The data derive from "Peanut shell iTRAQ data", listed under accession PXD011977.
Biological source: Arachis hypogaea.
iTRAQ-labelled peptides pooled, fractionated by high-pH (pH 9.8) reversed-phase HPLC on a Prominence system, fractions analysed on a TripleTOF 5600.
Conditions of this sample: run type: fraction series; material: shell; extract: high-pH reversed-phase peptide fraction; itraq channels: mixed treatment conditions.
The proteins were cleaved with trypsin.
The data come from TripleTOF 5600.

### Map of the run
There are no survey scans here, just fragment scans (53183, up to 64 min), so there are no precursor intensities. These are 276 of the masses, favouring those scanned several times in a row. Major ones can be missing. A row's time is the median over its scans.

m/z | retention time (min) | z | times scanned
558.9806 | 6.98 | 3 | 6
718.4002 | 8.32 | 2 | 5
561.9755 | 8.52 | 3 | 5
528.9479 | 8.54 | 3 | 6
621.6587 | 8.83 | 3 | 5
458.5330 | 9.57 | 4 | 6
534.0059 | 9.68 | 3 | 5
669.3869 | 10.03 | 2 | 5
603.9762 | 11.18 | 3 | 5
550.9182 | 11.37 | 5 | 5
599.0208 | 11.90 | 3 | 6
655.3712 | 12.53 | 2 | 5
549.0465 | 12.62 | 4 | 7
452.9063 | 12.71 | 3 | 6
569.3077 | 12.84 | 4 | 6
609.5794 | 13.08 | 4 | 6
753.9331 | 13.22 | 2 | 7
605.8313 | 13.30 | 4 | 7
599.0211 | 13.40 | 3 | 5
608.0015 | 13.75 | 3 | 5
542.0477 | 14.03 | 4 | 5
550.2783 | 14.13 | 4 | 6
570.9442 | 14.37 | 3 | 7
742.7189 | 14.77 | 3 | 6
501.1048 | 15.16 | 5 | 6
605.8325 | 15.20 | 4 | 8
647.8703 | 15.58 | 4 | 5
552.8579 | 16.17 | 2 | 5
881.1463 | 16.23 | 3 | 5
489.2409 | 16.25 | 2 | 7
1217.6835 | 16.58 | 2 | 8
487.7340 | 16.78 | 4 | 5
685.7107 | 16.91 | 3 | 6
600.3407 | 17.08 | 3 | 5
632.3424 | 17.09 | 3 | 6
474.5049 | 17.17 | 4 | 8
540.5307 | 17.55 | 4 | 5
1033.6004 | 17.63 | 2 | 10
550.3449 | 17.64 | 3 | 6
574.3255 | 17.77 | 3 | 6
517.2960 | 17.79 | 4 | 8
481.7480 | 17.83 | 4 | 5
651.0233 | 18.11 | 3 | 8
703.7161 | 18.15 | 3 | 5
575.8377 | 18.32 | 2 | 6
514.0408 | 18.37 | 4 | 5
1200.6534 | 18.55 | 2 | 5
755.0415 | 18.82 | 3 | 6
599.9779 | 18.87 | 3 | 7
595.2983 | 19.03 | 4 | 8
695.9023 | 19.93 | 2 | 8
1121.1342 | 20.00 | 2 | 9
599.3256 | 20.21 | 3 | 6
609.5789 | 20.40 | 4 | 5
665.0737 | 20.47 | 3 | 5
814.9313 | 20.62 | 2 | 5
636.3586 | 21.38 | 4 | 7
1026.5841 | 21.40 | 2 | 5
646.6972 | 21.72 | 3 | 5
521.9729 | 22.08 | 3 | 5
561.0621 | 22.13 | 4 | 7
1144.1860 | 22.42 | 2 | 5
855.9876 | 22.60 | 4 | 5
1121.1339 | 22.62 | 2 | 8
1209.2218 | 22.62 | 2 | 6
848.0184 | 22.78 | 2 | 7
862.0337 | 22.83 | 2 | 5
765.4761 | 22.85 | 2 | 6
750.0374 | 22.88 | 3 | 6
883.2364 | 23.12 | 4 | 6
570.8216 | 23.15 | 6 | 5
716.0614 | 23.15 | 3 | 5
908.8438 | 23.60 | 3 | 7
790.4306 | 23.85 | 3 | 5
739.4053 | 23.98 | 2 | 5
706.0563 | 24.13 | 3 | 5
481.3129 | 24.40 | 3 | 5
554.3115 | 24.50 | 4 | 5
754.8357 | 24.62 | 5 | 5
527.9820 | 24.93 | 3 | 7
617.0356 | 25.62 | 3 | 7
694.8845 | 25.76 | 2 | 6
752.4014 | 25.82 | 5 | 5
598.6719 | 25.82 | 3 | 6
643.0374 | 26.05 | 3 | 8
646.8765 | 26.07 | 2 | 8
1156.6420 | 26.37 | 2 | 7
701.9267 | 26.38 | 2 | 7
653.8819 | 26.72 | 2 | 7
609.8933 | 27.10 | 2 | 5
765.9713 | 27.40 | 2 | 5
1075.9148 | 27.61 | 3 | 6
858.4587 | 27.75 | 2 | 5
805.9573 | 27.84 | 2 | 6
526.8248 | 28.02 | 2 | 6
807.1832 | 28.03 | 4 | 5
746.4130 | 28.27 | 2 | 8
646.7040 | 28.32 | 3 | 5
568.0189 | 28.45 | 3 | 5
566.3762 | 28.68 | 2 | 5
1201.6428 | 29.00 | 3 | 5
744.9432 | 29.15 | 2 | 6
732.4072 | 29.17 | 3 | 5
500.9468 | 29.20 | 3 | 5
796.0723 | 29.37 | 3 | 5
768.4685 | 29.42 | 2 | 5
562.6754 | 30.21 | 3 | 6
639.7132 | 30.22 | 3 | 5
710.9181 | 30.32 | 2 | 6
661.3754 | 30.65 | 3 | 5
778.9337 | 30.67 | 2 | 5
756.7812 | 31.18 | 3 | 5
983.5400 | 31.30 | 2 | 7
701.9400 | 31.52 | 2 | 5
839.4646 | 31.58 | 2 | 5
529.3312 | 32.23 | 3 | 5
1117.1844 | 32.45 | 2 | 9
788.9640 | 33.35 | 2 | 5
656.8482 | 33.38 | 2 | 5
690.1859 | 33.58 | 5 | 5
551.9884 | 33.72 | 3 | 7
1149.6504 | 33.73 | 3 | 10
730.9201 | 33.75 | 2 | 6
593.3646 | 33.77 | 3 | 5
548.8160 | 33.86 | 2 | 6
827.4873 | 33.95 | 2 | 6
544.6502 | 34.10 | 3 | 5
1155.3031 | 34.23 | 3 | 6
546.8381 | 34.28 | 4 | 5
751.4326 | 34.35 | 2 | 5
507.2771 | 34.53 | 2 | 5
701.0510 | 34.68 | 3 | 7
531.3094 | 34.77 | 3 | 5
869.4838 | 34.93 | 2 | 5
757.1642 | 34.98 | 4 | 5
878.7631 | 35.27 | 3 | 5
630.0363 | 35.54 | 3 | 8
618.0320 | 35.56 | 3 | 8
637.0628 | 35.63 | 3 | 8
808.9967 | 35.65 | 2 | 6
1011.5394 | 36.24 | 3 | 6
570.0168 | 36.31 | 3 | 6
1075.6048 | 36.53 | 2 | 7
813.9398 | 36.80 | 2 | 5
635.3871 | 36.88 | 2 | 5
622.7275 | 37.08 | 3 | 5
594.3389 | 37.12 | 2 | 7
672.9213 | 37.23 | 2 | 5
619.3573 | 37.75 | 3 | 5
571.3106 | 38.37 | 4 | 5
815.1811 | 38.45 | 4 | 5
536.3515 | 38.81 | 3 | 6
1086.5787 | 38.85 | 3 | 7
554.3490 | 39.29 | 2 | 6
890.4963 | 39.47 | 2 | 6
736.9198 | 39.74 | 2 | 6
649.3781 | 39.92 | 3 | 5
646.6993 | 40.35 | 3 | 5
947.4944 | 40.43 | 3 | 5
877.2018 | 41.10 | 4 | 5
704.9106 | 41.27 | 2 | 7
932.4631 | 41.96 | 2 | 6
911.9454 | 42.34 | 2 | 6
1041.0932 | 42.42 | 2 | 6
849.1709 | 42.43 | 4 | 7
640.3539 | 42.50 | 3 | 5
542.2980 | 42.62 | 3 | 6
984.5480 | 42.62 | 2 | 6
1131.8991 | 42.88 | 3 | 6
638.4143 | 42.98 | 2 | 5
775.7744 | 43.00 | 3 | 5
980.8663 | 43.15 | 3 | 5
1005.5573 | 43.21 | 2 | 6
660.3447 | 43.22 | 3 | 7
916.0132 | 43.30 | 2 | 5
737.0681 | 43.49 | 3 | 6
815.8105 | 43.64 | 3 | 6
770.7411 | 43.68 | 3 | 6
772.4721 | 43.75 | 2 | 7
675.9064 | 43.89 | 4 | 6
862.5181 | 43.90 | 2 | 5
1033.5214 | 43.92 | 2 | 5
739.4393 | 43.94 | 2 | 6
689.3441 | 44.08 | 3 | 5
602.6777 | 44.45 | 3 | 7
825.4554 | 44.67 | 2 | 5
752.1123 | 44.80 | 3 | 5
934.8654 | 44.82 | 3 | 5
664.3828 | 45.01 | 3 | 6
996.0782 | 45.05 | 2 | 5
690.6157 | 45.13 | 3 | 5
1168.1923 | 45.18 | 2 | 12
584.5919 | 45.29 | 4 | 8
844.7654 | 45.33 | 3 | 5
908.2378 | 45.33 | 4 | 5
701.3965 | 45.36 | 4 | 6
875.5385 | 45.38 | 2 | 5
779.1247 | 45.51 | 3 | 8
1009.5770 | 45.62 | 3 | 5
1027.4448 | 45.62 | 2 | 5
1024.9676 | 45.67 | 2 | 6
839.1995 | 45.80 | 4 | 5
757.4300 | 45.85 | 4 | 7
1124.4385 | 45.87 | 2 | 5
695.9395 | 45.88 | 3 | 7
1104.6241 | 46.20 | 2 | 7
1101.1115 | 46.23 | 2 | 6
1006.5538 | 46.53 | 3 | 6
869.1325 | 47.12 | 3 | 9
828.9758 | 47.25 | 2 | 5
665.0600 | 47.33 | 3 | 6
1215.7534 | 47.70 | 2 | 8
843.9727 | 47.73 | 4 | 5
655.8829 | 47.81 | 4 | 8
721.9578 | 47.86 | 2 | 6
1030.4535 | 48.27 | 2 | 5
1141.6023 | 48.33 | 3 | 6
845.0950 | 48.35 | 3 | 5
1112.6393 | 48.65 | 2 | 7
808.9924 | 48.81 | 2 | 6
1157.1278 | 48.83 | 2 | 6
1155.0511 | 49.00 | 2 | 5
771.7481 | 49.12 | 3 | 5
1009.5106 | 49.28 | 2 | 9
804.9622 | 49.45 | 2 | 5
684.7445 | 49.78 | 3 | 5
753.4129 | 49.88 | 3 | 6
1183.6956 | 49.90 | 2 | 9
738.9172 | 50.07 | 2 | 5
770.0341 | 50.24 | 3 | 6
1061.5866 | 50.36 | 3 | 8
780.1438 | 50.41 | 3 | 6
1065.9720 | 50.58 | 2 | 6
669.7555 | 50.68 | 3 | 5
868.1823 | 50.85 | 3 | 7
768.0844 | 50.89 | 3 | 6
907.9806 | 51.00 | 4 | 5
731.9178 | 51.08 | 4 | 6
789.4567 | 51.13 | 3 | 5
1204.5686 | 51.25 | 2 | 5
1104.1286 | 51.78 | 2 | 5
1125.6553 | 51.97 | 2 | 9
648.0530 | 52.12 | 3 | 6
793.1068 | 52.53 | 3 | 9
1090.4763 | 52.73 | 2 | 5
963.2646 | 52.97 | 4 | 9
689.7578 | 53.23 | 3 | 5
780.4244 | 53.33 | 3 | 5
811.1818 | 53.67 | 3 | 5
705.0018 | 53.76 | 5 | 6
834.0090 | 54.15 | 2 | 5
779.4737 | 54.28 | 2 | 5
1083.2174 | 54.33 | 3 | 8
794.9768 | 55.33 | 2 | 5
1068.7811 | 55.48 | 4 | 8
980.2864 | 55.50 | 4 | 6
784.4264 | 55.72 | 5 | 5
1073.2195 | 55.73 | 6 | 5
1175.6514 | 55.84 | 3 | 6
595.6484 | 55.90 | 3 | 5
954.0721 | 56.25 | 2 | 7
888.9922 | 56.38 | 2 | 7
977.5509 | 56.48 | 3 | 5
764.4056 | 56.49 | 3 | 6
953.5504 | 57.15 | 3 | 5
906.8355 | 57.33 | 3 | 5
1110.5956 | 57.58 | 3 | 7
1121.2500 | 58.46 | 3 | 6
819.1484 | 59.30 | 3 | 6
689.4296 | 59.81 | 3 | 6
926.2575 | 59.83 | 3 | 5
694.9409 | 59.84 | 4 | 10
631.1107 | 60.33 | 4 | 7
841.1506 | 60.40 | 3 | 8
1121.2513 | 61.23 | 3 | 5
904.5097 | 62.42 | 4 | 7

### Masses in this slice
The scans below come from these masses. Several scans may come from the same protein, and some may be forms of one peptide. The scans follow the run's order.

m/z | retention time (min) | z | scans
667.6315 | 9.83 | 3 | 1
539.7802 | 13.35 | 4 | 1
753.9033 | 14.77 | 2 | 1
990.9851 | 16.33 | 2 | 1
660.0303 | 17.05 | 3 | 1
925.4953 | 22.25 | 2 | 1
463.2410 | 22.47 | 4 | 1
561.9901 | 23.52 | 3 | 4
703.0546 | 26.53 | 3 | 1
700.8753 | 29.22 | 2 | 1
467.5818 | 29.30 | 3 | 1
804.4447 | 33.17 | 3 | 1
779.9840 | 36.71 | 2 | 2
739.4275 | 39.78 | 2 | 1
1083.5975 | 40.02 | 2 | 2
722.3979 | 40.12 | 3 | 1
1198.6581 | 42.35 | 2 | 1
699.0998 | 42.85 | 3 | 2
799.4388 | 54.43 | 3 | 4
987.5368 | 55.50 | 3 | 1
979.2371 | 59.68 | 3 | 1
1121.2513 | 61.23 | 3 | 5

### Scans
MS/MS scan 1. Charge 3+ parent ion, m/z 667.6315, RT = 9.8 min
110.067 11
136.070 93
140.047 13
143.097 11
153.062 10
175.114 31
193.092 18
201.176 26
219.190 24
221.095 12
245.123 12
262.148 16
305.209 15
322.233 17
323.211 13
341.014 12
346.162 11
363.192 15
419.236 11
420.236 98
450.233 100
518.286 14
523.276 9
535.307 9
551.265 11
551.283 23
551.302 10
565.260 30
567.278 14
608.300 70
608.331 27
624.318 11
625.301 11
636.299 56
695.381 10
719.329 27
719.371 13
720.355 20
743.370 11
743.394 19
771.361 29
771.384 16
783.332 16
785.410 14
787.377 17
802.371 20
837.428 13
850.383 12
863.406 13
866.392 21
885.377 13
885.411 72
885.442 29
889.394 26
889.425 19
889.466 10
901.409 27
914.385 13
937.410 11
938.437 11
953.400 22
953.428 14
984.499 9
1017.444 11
Candidate: (itraq8)-DMGYNVSM(ox)M(ox)ADSTSR (0.99)
Peak assignments: 450.233 (y4), 420.236 (b1), 885.411 (b5), 608.300 (b3), 636.299 (y6), 565.260 (y5), 771.361 (b4), 719.329 (y7-CH4SO), 551.283 (b2), 953.400 (y9-CH4SO), 783.332 (y7), 262.148 (y2), 363.192 (y3), 245.123 (y2-NH3), 743.370 (a4), 523.276 (a2)

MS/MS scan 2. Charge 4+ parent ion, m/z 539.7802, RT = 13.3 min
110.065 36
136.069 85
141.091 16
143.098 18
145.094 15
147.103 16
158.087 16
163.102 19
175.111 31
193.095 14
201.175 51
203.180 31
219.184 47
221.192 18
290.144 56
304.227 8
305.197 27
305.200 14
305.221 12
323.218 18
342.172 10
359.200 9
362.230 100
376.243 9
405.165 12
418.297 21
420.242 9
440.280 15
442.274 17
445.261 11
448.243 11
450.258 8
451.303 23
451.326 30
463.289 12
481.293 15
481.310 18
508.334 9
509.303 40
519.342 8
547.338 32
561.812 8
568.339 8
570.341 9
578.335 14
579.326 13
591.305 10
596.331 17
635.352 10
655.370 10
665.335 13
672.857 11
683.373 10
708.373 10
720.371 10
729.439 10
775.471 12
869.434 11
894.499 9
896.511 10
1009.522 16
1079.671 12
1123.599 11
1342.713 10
Candidate: no peptide assigned

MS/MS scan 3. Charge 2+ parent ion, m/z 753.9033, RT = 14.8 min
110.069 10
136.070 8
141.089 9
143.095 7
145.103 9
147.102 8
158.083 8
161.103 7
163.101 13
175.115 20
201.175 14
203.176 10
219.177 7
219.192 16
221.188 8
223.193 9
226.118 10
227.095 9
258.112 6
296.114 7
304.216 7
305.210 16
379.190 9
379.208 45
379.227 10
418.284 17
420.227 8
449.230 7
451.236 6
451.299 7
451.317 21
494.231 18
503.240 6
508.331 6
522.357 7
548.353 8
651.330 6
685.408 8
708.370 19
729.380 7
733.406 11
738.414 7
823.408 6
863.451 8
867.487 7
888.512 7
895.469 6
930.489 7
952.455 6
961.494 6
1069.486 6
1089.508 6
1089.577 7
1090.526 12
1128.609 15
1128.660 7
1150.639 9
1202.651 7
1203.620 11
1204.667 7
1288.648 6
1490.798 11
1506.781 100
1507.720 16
Candidate: (itraq8)-LHEDLTN(deam)GFR (0.99)
Peak assignments: 379.208 (y3), 708.370 (y6), 494.231 (y4), 1128.609 (b7), 110.069 (immonium H), 1089.508 (y9), 952.455 (y8), 823.408 (y7)

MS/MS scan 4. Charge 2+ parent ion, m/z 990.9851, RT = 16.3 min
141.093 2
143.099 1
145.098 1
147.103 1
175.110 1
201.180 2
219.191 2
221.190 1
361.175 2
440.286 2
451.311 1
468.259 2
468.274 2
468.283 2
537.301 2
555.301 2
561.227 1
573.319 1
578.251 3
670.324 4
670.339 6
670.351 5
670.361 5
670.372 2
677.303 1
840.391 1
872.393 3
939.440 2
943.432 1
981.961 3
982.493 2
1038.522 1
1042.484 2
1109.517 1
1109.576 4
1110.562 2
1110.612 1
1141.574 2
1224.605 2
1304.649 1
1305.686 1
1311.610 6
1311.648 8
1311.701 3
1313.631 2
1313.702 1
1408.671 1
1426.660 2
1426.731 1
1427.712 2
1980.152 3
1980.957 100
Candidate: (itraq8)-YSN(deam)SDAVVYVGC(cam)GER (0.99)
Peak assignments: 1311.610 (y12), 670.339 (b3), 981.961 (precursor-H2O^2), 872.393 (b5), 555.301 (b2), 939.440 (y8), 1042.484 (b7), 537.301 (b2-H2O), 440.286 (a1), 1141.574 (b8), 468.274 (b1), 1304.649 (b9), 677.303 (y6), 1038.522 (y9), 943.432 (b6)

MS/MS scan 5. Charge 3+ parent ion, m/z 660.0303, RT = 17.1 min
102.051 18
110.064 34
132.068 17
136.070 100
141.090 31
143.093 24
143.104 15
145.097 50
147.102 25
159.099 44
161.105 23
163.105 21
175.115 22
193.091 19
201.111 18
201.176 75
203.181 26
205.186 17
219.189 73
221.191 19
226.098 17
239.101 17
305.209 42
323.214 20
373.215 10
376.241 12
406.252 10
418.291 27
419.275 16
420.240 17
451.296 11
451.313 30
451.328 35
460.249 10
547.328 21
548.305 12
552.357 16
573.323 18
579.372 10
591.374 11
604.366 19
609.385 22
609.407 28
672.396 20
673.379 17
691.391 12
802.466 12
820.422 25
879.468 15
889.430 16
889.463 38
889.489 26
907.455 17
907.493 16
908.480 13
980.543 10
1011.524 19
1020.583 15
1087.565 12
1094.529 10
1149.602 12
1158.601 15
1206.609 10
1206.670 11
Candidate: (itraq8)-IEGSESLEGYGTK(itraq8) (0.99)
Peak assignments: 305.209 (tag ion), 889.463 (b6-H2O), 451.313 (y1), 418.291 (b1), 820.422 (b5), 609.385 (y3), 547.328 (b2), 604.366 (b3), 907.455 (b6), 673.379 (b4-H2O), 552.357 (y2), 1158.601 (y8), 879.468 (a6), 691.391 (b4), 1149.602 (b8), 591.374 (y3-H2O), 1206.609 (b9)

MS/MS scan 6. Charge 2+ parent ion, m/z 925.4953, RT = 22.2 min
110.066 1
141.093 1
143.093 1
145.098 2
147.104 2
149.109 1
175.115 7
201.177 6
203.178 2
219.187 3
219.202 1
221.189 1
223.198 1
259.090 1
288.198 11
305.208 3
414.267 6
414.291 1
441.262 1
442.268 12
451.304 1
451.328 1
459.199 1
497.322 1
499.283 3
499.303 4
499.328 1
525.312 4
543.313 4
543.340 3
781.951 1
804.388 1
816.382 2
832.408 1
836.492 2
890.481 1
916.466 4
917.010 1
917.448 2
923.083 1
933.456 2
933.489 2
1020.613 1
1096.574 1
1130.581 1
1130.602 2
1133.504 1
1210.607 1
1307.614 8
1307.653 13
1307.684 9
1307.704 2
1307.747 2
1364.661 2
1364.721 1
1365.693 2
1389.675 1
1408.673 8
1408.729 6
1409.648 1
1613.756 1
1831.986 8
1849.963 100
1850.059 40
Candidate: (itraq8)-HTPNYGGVMLWDR (0.90)
Peak assignments: 442.268 (b1), 1307.614 (y11), 916.466 (precursor-H2O^2), 543.313 (b2), 305.208 (tag ion), 933.456 (y8), 459.199 (y3-NH3), 1130.581 (b8)

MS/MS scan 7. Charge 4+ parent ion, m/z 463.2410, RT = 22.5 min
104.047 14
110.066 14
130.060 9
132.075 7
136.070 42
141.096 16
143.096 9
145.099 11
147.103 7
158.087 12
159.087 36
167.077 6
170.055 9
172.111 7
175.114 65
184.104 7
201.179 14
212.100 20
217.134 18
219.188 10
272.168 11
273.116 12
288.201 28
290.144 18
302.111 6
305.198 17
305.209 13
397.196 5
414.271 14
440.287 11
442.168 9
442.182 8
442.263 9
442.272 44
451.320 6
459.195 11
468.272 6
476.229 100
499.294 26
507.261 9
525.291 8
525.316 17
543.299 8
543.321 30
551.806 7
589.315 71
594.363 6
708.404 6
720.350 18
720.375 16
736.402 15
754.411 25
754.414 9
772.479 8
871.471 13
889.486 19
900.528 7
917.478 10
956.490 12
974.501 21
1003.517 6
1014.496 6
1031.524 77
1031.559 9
Candidate: (itraq8)-HTPNYGGVMLWDR (0.99)
Peak assignments: 476.229 (y3), 1031.524 (b7), 589.315 (y4), 442.272 (b1), 543.321 (b2), 974.501 (b6), 889.486 (a5), 720.350 (y5), 290.144 (y2), 736.402 (b4-H2O), 414.271 (a1), 273.116 (y2-NH3), 956.490 (b6-H2O), 459.195 (y3-NH3), 917.478 (b5), 754.414 (b4), 507.261 (b7-H2O^2), 1014.496 (b7-NH3)

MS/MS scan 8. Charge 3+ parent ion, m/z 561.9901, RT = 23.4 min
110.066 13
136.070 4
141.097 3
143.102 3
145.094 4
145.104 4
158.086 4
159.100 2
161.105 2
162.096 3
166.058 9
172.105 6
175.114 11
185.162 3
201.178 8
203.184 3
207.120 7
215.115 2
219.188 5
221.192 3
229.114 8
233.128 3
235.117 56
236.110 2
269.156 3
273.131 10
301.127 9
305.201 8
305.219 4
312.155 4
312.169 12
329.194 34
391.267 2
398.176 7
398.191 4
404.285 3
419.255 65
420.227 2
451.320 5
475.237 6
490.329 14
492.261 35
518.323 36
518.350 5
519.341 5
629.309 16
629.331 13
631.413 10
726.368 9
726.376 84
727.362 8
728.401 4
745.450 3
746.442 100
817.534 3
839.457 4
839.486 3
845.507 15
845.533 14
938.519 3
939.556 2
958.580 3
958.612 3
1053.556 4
Candidate: (itraq8)-NVIDVIPHYPGR (0.99)
Peak assignments: 746.442 (b4), 419.255 (b1), 235.117 (internal PH), 518.323 (b2), 492.261 (y4), 329.194 (y3), 629.309 (y5), 845.507 (b5), 490.329 (a2), 312.169 (y3-NH3), 631.413 (b3), 726.368 (y6), 475.237 (y4-NH3), 839.457 (y7), 1053.556 (y9), 958.580 (b6), 938.519 (y8), 420.227 (y7^2), 215.115 (y2-NH3), 391.267 (a1)

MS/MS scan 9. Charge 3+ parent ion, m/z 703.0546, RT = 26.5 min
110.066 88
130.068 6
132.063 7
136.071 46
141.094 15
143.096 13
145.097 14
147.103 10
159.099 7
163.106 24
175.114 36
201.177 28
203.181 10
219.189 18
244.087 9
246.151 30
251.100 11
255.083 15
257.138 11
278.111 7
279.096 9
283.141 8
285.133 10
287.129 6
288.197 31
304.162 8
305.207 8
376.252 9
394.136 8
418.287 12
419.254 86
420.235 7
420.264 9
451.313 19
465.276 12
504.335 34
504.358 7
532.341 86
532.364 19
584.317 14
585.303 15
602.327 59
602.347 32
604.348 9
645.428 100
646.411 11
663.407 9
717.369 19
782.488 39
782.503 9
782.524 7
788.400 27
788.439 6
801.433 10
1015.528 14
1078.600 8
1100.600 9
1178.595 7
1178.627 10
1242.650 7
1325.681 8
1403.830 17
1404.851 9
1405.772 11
Candidate: (itraq8)-NIIHFYNLAN(deam)QAVER (0.99)
Peak assignments: 645.428 (b3), 532.341 (b2), 419.254 (b1), 602.327 (y5), 782.488 (b4), 504.335 (a2), 788.400 (y7), 585.303 (y5-NH3), 584.317 (y5-H2O), 1015.528 (y9), 465.276 (b5^2), 304.162 (y2), 1178.595 (y10)

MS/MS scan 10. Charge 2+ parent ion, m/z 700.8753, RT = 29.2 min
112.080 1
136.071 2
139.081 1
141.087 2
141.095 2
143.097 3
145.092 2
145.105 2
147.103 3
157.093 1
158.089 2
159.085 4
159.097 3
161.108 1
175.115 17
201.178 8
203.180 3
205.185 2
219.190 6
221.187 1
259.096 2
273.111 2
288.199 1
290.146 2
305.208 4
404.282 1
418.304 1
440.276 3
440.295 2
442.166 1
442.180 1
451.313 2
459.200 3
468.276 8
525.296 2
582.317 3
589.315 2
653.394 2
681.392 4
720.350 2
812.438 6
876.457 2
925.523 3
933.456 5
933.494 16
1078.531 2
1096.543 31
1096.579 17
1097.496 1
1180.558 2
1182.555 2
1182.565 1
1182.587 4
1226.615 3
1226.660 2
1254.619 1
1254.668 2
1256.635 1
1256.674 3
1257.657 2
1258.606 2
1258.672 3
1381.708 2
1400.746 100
Relative to scan 7, this peptide measures about 449.20 Da lighter. Shared peaks include scan 7's y2, y4 and y5. Moved by the same mass: that scan's b5 to 468.276 (b1 here), b6 to 525.296 (b2 here), b7 to 582.317 (b3 here).
Candidate: (itraq8)-YGGVMLWDR (0.85) or something else (0.15)
Peak assignments: 468.276 (b1), 812.438 (b5), 933.456 (y8), 681.392 (b4), 459.200 (y3-NH3), 440.276 (a1), 582.317 (b3), 925.523 (b6), 1226.615 (b8), 720.350 (y5), 589.315 (y4), 290.146 (y2), 525.296 (b2), 653.394 (a4)

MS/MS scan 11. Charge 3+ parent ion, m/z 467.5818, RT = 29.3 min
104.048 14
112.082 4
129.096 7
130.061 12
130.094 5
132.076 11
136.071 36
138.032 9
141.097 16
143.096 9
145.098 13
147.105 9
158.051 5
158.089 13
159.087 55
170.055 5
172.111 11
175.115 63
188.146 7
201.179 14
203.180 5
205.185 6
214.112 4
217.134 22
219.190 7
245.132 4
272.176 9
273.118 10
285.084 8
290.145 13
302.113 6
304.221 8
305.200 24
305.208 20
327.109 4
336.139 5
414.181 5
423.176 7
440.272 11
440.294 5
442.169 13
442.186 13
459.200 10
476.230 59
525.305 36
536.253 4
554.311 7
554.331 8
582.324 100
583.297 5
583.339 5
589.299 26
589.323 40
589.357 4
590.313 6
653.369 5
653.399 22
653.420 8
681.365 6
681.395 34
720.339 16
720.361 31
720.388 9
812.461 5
The same neutral mass as scan 10, at another charge and at about the same time. Shared peaks include scan 10's b2, b3, b4, y2 and y5.
Candidate: (itraq8)-YGGVMLWDR (0.95)
Peak assignments: 582.324 (b3), 476.230 (y3), 525.305 (b2), 681.395 (b4), 589.299 (y4), 653.399 (a4), 720.339 (y5), 290.145 (y2), 459.200 (y3-NH3), 273.118 (y2-NH3), 554.331 (a3)

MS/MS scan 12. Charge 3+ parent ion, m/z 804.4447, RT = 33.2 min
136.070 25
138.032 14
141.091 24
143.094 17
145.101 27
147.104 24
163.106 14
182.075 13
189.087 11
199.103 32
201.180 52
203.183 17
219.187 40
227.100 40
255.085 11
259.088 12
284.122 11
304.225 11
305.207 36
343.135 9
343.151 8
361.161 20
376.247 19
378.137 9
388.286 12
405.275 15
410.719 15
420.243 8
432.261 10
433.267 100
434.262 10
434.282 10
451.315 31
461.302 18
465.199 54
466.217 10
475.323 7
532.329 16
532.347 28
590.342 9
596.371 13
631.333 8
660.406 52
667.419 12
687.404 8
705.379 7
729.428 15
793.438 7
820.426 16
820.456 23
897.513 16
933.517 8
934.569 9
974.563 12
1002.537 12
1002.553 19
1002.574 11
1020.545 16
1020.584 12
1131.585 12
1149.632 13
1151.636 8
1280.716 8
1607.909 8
Candidate: (itraq8)-QVQC(cam)ISFIAYK(itraq8)PEGY (0.99)
Peak assignments: 433.267 (b1), 465.199 (y4), 660.406 (b3), 532.347 (b2), 897.513 (y5), 820.426 (b4), 1020.545 (b6), 405.275 (a1), 1002.537 (b6-H2O), 1131.585 (y7), 1280.716 (b8), 933.517 (b5)

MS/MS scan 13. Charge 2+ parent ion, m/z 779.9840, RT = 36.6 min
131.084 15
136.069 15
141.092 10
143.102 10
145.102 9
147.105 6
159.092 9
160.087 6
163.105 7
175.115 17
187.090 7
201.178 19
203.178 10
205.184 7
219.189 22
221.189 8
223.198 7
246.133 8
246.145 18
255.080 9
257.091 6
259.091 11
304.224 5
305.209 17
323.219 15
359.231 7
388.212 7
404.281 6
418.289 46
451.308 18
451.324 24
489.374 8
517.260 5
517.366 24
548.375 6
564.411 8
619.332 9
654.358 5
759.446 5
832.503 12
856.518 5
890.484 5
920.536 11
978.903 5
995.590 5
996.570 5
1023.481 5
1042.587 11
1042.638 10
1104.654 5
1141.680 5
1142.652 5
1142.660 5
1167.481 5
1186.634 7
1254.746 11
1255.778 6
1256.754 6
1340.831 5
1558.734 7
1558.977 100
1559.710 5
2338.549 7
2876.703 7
Candidate: (itraq8)-LVWEYIK(itraq8) (0.80) or something else (0.20)
Peak assignments: 418.289 (b1), 451.324 (y1), 517.366 (b2), 832.503 (b4), 1042.587 (y5), 159.092 (immonium W), 489.374 (a2), 564.411 (y2), 856.518 (y4), 1141.680 (y6)

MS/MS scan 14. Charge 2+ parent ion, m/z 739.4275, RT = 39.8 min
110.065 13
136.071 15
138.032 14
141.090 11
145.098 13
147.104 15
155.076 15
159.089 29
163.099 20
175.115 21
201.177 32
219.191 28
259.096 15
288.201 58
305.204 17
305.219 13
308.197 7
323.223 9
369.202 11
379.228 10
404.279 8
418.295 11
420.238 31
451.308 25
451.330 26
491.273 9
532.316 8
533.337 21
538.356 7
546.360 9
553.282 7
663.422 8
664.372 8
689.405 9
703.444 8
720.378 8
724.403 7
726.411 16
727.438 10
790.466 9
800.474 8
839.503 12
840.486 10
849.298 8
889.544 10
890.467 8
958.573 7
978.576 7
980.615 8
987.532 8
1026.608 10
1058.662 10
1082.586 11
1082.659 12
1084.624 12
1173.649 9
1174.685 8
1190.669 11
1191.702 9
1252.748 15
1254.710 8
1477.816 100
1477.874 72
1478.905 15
Candidate: (itraq8)-DVVASIWDIR (0.99)
Peak assignments: 1477.816 (precursor), 288.201 (y2), 420.238 (b1), 159.089 (immonium W), 175.115 (y1), 889.544 (b6), 689.405 (b4)

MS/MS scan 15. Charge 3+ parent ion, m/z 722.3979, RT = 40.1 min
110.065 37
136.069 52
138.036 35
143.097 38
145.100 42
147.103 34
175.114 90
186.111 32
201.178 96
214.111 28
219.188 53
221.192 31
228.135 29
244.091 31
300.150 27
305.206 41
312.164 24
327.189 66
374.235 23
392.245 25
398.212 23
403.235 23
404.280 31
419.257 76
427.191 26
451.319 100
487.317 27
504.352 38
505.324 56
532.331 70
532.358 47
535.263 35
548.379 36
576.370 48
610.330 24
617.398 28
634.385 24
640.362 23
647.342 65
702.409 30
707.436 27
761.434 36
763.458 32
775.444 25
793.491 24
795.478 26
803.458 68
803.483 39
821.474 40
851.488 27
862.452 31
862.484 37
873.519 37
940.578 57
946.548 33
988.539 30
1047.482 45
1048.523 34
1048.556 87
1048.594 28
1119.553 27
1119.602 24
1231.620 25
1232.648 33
Candidate: (itraq8)-SLAGSTIGGEDLLQNVMR (0.90)
Peak assignments: 803.458 (b6-H2O), 647.342 (y5), 505.324 (b2), 576.370 (b3), 821.474 (b6), 873.519 (y7), 548.379 (a3), 988.539 (y8), 702.409 (b5-H2O), 1048.594 (b9), 487.317 (b2-H2O), 1231.620 (y11), 392.245 (b1)

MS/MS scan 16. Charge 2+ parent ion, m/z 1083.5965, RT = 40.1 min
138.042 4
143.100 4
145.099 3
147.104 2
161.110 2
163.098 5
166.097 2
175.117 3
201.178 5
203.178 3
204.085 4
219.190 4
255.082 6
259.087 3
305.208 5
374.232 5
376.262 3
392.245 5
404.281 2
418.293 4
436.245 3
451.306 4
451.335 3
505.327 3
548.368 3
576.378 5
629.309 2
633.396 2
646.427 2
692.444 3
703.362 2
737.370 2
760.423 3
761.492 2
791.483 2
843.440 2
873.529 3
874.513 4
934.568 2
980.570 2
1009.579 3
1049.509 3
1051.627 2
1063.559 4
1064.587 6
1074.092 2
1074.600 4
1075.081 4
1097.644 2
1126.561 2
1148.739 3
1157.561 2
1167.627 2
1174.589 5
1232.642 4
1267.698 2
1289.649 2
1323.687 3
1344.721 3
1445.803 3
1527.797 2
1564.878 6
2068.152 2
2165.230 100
Candidate: (itraq8)-SLAGSTIGGEDLLQNVMR isolated at M+1 (0.80) or something else (0.20)
Peak assignments: 1174.589 (y10), 392.245 (b1), 1074.600 (precursor-H2O^2 M+1), 175.117 (y1), 505.327 (b2), 760.423 (y6), 548.368 (a3), 934.568 (b7), 1157.561 (y10-NH3), 1074.092 (precursor-H2O^2), 633.396 (b4)

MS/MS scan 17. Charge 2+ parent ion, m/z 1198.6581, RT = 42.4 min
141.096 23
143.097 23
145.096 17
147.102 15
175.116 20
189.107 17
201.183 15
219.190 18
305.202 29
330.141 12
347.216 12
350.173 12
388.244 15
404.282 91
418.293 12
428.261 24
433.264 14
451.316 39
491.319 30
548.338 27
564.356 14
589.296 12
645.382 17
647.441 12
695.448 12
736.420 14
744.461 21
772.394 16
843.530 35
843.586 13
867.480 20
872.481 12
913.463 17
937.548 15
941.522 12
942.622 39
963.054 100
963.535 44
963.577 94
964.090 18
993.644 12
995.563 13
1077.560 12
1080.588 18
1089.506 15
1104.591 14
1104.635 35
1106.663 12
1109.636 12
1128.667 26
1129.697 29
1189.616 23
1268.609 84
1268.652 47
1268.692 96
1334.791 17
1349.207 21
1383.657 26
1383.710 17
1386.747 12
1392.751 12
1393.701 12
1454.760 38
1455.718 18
Candidate: (itraq8)-VSGPVVVADGMAGAAMYELVR (0.90)
Peak assignments: 404.282 (b1), 1268.609 (y12), 843.530 (b6), 491.319 (b2), 548.338 (b3), 1383.657 (y13), 1128.667 (b9), 1189.616 (precursor-H2O^2), 744.461 (b5), 175.116 (y1), 645.382 (b4)

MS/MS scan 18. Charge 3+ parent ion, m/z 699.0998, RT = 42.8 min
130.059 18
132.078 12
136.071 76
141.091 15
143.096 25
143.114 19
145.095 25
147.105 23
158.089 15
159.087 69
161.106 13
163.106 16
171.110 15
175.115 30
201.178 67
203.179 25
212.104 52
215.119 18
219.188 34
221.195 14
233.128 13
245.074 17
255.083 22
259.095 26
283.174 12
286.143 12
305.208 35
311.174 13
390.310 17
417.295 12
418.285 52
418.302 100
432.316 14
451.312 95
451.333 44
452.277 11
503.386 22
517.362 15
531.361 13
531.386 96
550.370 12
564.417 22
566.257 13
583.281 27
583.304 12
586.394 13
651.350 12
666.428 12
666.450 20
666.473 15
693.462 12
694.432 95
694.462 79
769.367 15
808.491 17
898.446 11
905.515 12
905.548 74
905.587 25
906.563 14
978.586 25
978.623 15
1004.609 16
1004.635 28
Candidate: (itraq8)-LLYPNVIGIDELK(itraq8) (0.99)
Peak assignments: 418.302 (b1), 531.386 (b2), 694.462 (b3), 905.548 (b5), 978.586 (y6), 564.417 (y2), 503.386 (a2), 666.450 (a3), 808.491 (y4), 390.310 (a1), 1004.609 (b6), 311.174 (internal PNV), 693.462 (y3), 286.143 (internal GID), 452.277 (y5-H2O^2)

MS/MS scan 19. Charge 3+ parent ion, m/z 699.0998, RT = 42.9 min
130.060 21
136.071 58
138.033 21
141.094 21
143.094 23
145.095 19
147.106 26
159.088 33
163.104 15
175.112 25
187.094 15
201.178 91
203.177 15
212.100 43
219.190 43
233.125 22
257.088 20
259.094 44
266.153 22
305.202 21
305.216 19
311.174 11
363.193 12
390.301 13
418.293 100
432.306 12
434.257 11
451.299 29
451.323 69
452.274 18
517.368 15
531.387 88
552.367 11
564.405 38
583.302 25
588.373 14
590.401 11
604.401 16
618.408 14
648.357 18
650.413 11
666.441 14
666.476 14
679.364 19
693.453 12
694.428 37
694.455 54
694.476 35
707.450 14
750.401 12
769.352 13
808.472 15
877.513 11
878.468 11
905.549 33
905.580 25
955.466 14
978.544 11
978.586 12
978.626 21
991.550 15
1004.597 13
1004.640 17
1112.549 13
The same precursor as scan 18 and at about the same time. The peaks in common include that scan's b2, b3, b5, b6, y2, y3, y4 and y6.
Candidate: (itraq8)-LLYPNVIGIDELK(itraq8) (0.99)
Peak assignments: 418.293 (b1), 531.387 (b2), 451.323 (y1), 694.455 (b3), 564.405 (y2), 905.549 (b5), 305.216 (tag ion), 452.274 (y5-H2O^2), 808.472 (y4), 666.441 (a3), 1004.597 (b6), 390.301 (a1), 978.586 (y6), 693.453 (y3), 311.174 (internal PNV)

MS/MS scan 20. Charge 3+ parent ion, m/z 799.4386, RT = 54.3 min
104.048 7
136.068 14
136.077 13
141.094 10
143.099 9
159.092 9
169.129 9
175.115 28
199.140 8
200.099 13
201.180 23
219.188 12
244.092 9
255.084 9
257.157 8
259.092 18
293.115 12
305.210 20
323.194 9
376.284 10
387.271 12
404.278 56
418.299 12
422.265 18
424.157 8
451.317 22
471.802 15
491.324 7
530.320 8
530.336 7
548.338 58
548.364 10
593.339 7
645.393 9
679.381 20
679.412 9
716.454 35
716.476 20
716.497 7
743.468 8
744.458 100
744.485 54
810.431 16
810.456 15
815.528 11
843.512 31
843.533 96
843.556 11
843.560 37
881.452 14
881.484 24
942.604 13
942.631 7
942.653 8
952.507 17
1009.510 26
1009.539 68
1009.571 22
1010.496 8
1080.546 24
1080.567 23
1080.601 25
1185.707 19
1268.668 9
The same neutral mass as scan 17, in a different charge state, but 12 min later. Recurring here: scan 17's b1, b2, b3, b4, b5 and b6.
Candidate: (itraq8)-VSGPVVVADGMAGAAMYELVR (0.99)
Peak assignments: 744.458 (b5), 843.533 (b6), 548.338 (b3), 404.278 (b1), 1009.510 (y9), 1080.546 (y10), 679.381 (y5), 1185.707 (b10), 952.507 (y8), 810.431 (y6), 881.452 (y7), 136.077 (immonium Y), 942.604 (b7), 387.271 (y3), 815.528 (a6), 376.284 (a1), 244.092 (internal ADG), 645.393 (b4), 257.157 (y2-NH3), 530.320 (b3-H2O), 424.157 (internal MYE), 491.324 (b2)

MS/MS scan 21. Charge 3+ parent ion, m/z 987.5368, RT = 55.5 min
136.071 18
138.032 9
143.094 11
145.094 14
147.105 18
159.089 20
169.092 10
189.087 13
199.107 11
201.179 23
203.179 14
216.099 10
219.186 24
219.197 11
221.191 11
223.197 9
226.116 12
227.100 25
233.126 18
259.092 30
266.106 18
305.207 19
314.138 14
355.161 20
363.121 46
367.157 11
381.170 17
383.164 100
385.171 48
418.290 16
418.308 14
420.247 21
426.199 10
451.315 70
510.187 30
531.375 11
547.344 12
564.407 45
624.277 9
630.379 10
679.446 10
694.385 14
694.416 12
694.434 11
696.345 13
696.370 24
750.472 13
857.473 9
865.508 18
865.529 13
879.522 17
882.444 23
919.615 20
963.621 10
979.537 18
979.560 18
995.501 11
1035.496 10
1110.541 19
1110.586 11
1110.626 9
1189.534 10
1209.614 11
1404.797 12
Candidate: (itraq8)-DFEWIDVFGAAPESATGLLN(deam)AK(itraq8) (0.40) or (itraq8)-DFEWIDVFGAAPESATGLLNAK(itraq8) isolated at M+1 (0.35) or something else (0.25)
Either deamidation, or the instrument picked a heavier isotope.
Peak assignments (top candidate): 451.315 (y1), 882.444 (b4), 420.247 (b1), 1110.541 (b6), 694.385 (y11-H2O^2), 696.345 (b3), 750.472 (y4), 1209.614 (b7), 995.501 (b5)

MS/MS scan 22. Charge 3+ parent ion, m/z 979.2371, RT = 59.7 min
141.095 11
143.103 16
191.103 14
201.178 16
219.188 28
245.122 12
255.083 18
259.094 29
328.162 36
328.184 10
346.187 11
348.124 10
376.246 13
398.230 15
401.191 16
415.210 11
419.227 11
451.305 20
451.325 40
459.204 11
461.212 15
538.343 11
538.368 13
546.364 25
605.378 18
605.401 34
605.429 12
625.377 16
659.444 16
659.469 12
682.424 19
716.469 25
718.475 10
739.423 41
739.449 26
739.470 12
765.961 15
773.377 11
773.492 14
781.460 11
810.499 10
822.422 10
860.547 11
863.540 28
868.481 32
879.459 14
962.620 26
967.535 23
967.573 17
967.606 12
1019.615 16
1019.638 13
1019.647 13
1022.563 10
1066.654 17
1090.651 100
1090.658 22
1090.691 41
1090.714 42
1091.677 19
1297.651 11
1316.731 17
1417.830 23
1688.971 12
Candidate: (itraq8)-AAVLGFVGAPFTLASYVVEGGSSK(itraq8) (0.99)
Peak assignments: 739.423 (y5), 451.325 (y1), 868.481 (y6), 863.540 (b6), 546.364 (b3), 716.469 (b5), 1417.830 (b12-H2O), 967.535 (y7), 1090.658 (b9), 625.377 (y3), 1019.615 (b8), 659.444 (b4), 376.246 (b1), 1688.971 (b15-H2O), 538.343 (y2)

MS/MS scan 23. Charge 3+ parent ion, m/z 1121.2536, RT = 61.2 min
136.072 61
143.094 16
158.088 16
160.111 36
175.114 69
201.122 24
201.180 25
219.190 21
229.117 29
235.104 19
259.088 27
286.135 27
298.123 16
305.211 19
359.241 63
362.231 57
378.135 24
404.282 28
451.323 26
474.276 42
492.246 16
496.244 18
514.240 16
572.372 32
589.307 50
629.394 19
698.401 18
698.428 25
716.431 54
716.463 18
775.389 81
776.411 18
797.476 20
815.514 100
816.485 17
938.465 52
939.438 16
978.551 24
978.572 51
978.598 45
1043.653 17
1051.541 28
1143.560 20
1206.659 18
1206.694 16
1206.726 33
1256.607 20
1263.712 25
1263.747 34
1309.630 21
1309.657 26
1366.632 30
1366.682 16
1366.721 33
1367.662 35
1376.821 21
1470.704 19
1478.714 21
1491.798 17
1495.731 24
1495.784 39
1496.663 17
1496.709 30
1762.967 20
Candidate: (itraq8)-GPLGSVYLDGIDFDIEGGSNLYWDDLAR (0.99)
Peak assignments: 775.389 (y6), 359.241 (y3), 362.231 (b1), 716.431 (b5), 474.276 (y4), 572.372 (b3), 1366.632 (y12), 1051.541 (y8), 1263.712 (b10), 978.551 (b7), 1309.630 (y11), 797.476 (b6-H2O), 305.211 (tag ion), 629.394 (b4), 1206.659 (b9), 698.401 (b5-H2O), 1491.798 (b12)

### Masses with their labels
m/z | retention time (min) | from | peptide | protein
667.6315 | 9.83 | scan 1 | (itraq8)-DMGYNVSM(ox)M(ox)ADSTSR | V-type proton ATPase catalytic subunit A (A0A445DLJ6)
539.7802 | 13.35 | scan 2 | unassigned | -
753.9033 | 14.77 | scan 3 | (itraq8)-LHEDLTN(deam)GFR | V-type proton ATPase catalytic subunit A (A0A445DLJ6)
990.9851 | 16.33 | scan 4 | (itraq8)-YSN(deam)SDAVVYVGC(cam)GER | V-type proton ATPase catalytic subunit A (A0A445DLJ6)
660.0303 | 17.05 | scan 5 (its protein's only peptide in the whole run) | (itraq8)-IEGSESLEGYGTK(itraq8) | Fe2OG dioxygenase domain-containing protein (A0A445C744) (rests on one peptide)
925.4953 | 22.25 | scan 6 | (itraq8)-HTPNYGGVMLWDR | Acidic endochitinase (A0A6B9VCC1)
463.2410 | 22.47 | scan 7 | (itraq8)-HTPNYGGVMLWDR | Acidic endochitinase (A0A6B9VCC1)
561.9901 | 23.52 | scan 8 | (itraq8)-NVIDVIPHYPGR | Phospholipase A1 (A0A445A4R0)
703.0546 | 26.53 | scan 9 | (itraq8)-NIIHFYNLAN(deam)QAVER | V-type proton ATPase catalytic subunit A (A0A445DLJ6)
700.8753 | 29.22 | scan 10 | (itraq8)-YGGVMLWDR | Acidic endochitinase (A0A6B9VCC1)
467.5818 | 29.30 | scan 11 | (itraq8)-YGGVMLWDR | Acidic endochitinase (A0A6B9VCC1)
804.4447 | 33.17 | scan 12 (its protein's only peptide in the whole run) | (itraq8)-QVQC(cam)ISFIAYK(itraq8)PEGY | RBCS (rests on one peptide)
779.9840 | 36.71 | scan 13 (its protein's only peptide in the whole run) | (itraq8)-LVWEYIK(itraq8) (uncertain) | DM2 domain-containing protein (A0A445AXY0), if the peptide is right (rests on one peptide)
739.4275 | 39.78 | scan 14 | (itraq8)-DVVASIWDIR | UDENN domain-containing protein (A0A445A2X0)
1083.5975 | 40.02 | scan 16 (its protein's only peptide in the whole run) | (itraq8)-SLAGSTIGGEDLLQNVMR isolated at M+1 (uncertain) | Heat shock 70 kDa protein 8 (A0A445BFL2), if the peptide is right (rests on one peptide)
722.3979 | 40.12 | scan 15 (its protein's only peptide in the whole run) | (itraq8)-SLAGSTIGGEDLLQNVMR | Heat shock 70 kDa protein 8 (A0A445BFL2) (rests on one peptide)
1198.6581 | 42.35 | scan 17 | (itraq8)-VSGPVVVADGMAGAAMYELVR | V-type proton ATPase catalytic subunit A (A0A445DLJ6)
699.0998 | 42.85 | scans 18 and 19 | (itraq8)-LLYPNVIGIDELK(itraq8) | UDENN domain-containing protein (A0A445A2X0)
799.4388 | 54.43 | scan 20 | (itraq8)-VSGPVVVADGMAGAAMYELVR | V-type proton ATPase catalytic subunit A (A0A445DLJ6)
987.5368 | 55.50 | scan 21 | (itraq8)-DFEWIDVFGAAPESATGLLN(deam)AK(itraq8) (only a guess) | Phospholipase A1 (A0A445A4R0), if the peptide is right
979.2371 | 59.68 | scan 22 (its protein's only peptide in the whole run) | (itraq8)-AAVLGFVGAPFTLASYVVEGGSSK(itraq8) | Uroporphyrinogen decarboxylase (A0A444YDT6) (rests on one peptide)
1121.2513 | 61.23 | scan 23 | (itraq8)-GPLGSVYLDGIDFDIEGGSNLYWDDLAR | Acidic endochitinase (A0A6B9VCC1)

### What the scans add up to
- Scans 1, 3, 4, 9, 17 and 20: 5 peptides of V-type proton ATPase catalytic subunit A (Ahy_A04g021649, A0A445DLJ6). These scans cover residues 111-131, 352-366, 426-440, 630-644 and 691-700 of its 707 residues.
- Scans 6, 7, 10, 11 and 23: 3 peptides of Acidic endochitinase (DS421_19g668200, A0A6B9VCC1). These scans cover residues 138-165 and 273-285 of its 339 residues.
- Scans 14, 18 and 19: 2 peptides of UDENN domain-containing protein (Ahy_B03g065924, A0A445A2X0). These scans cover residues 424-436 and 1087-1096 of its 1280 residues.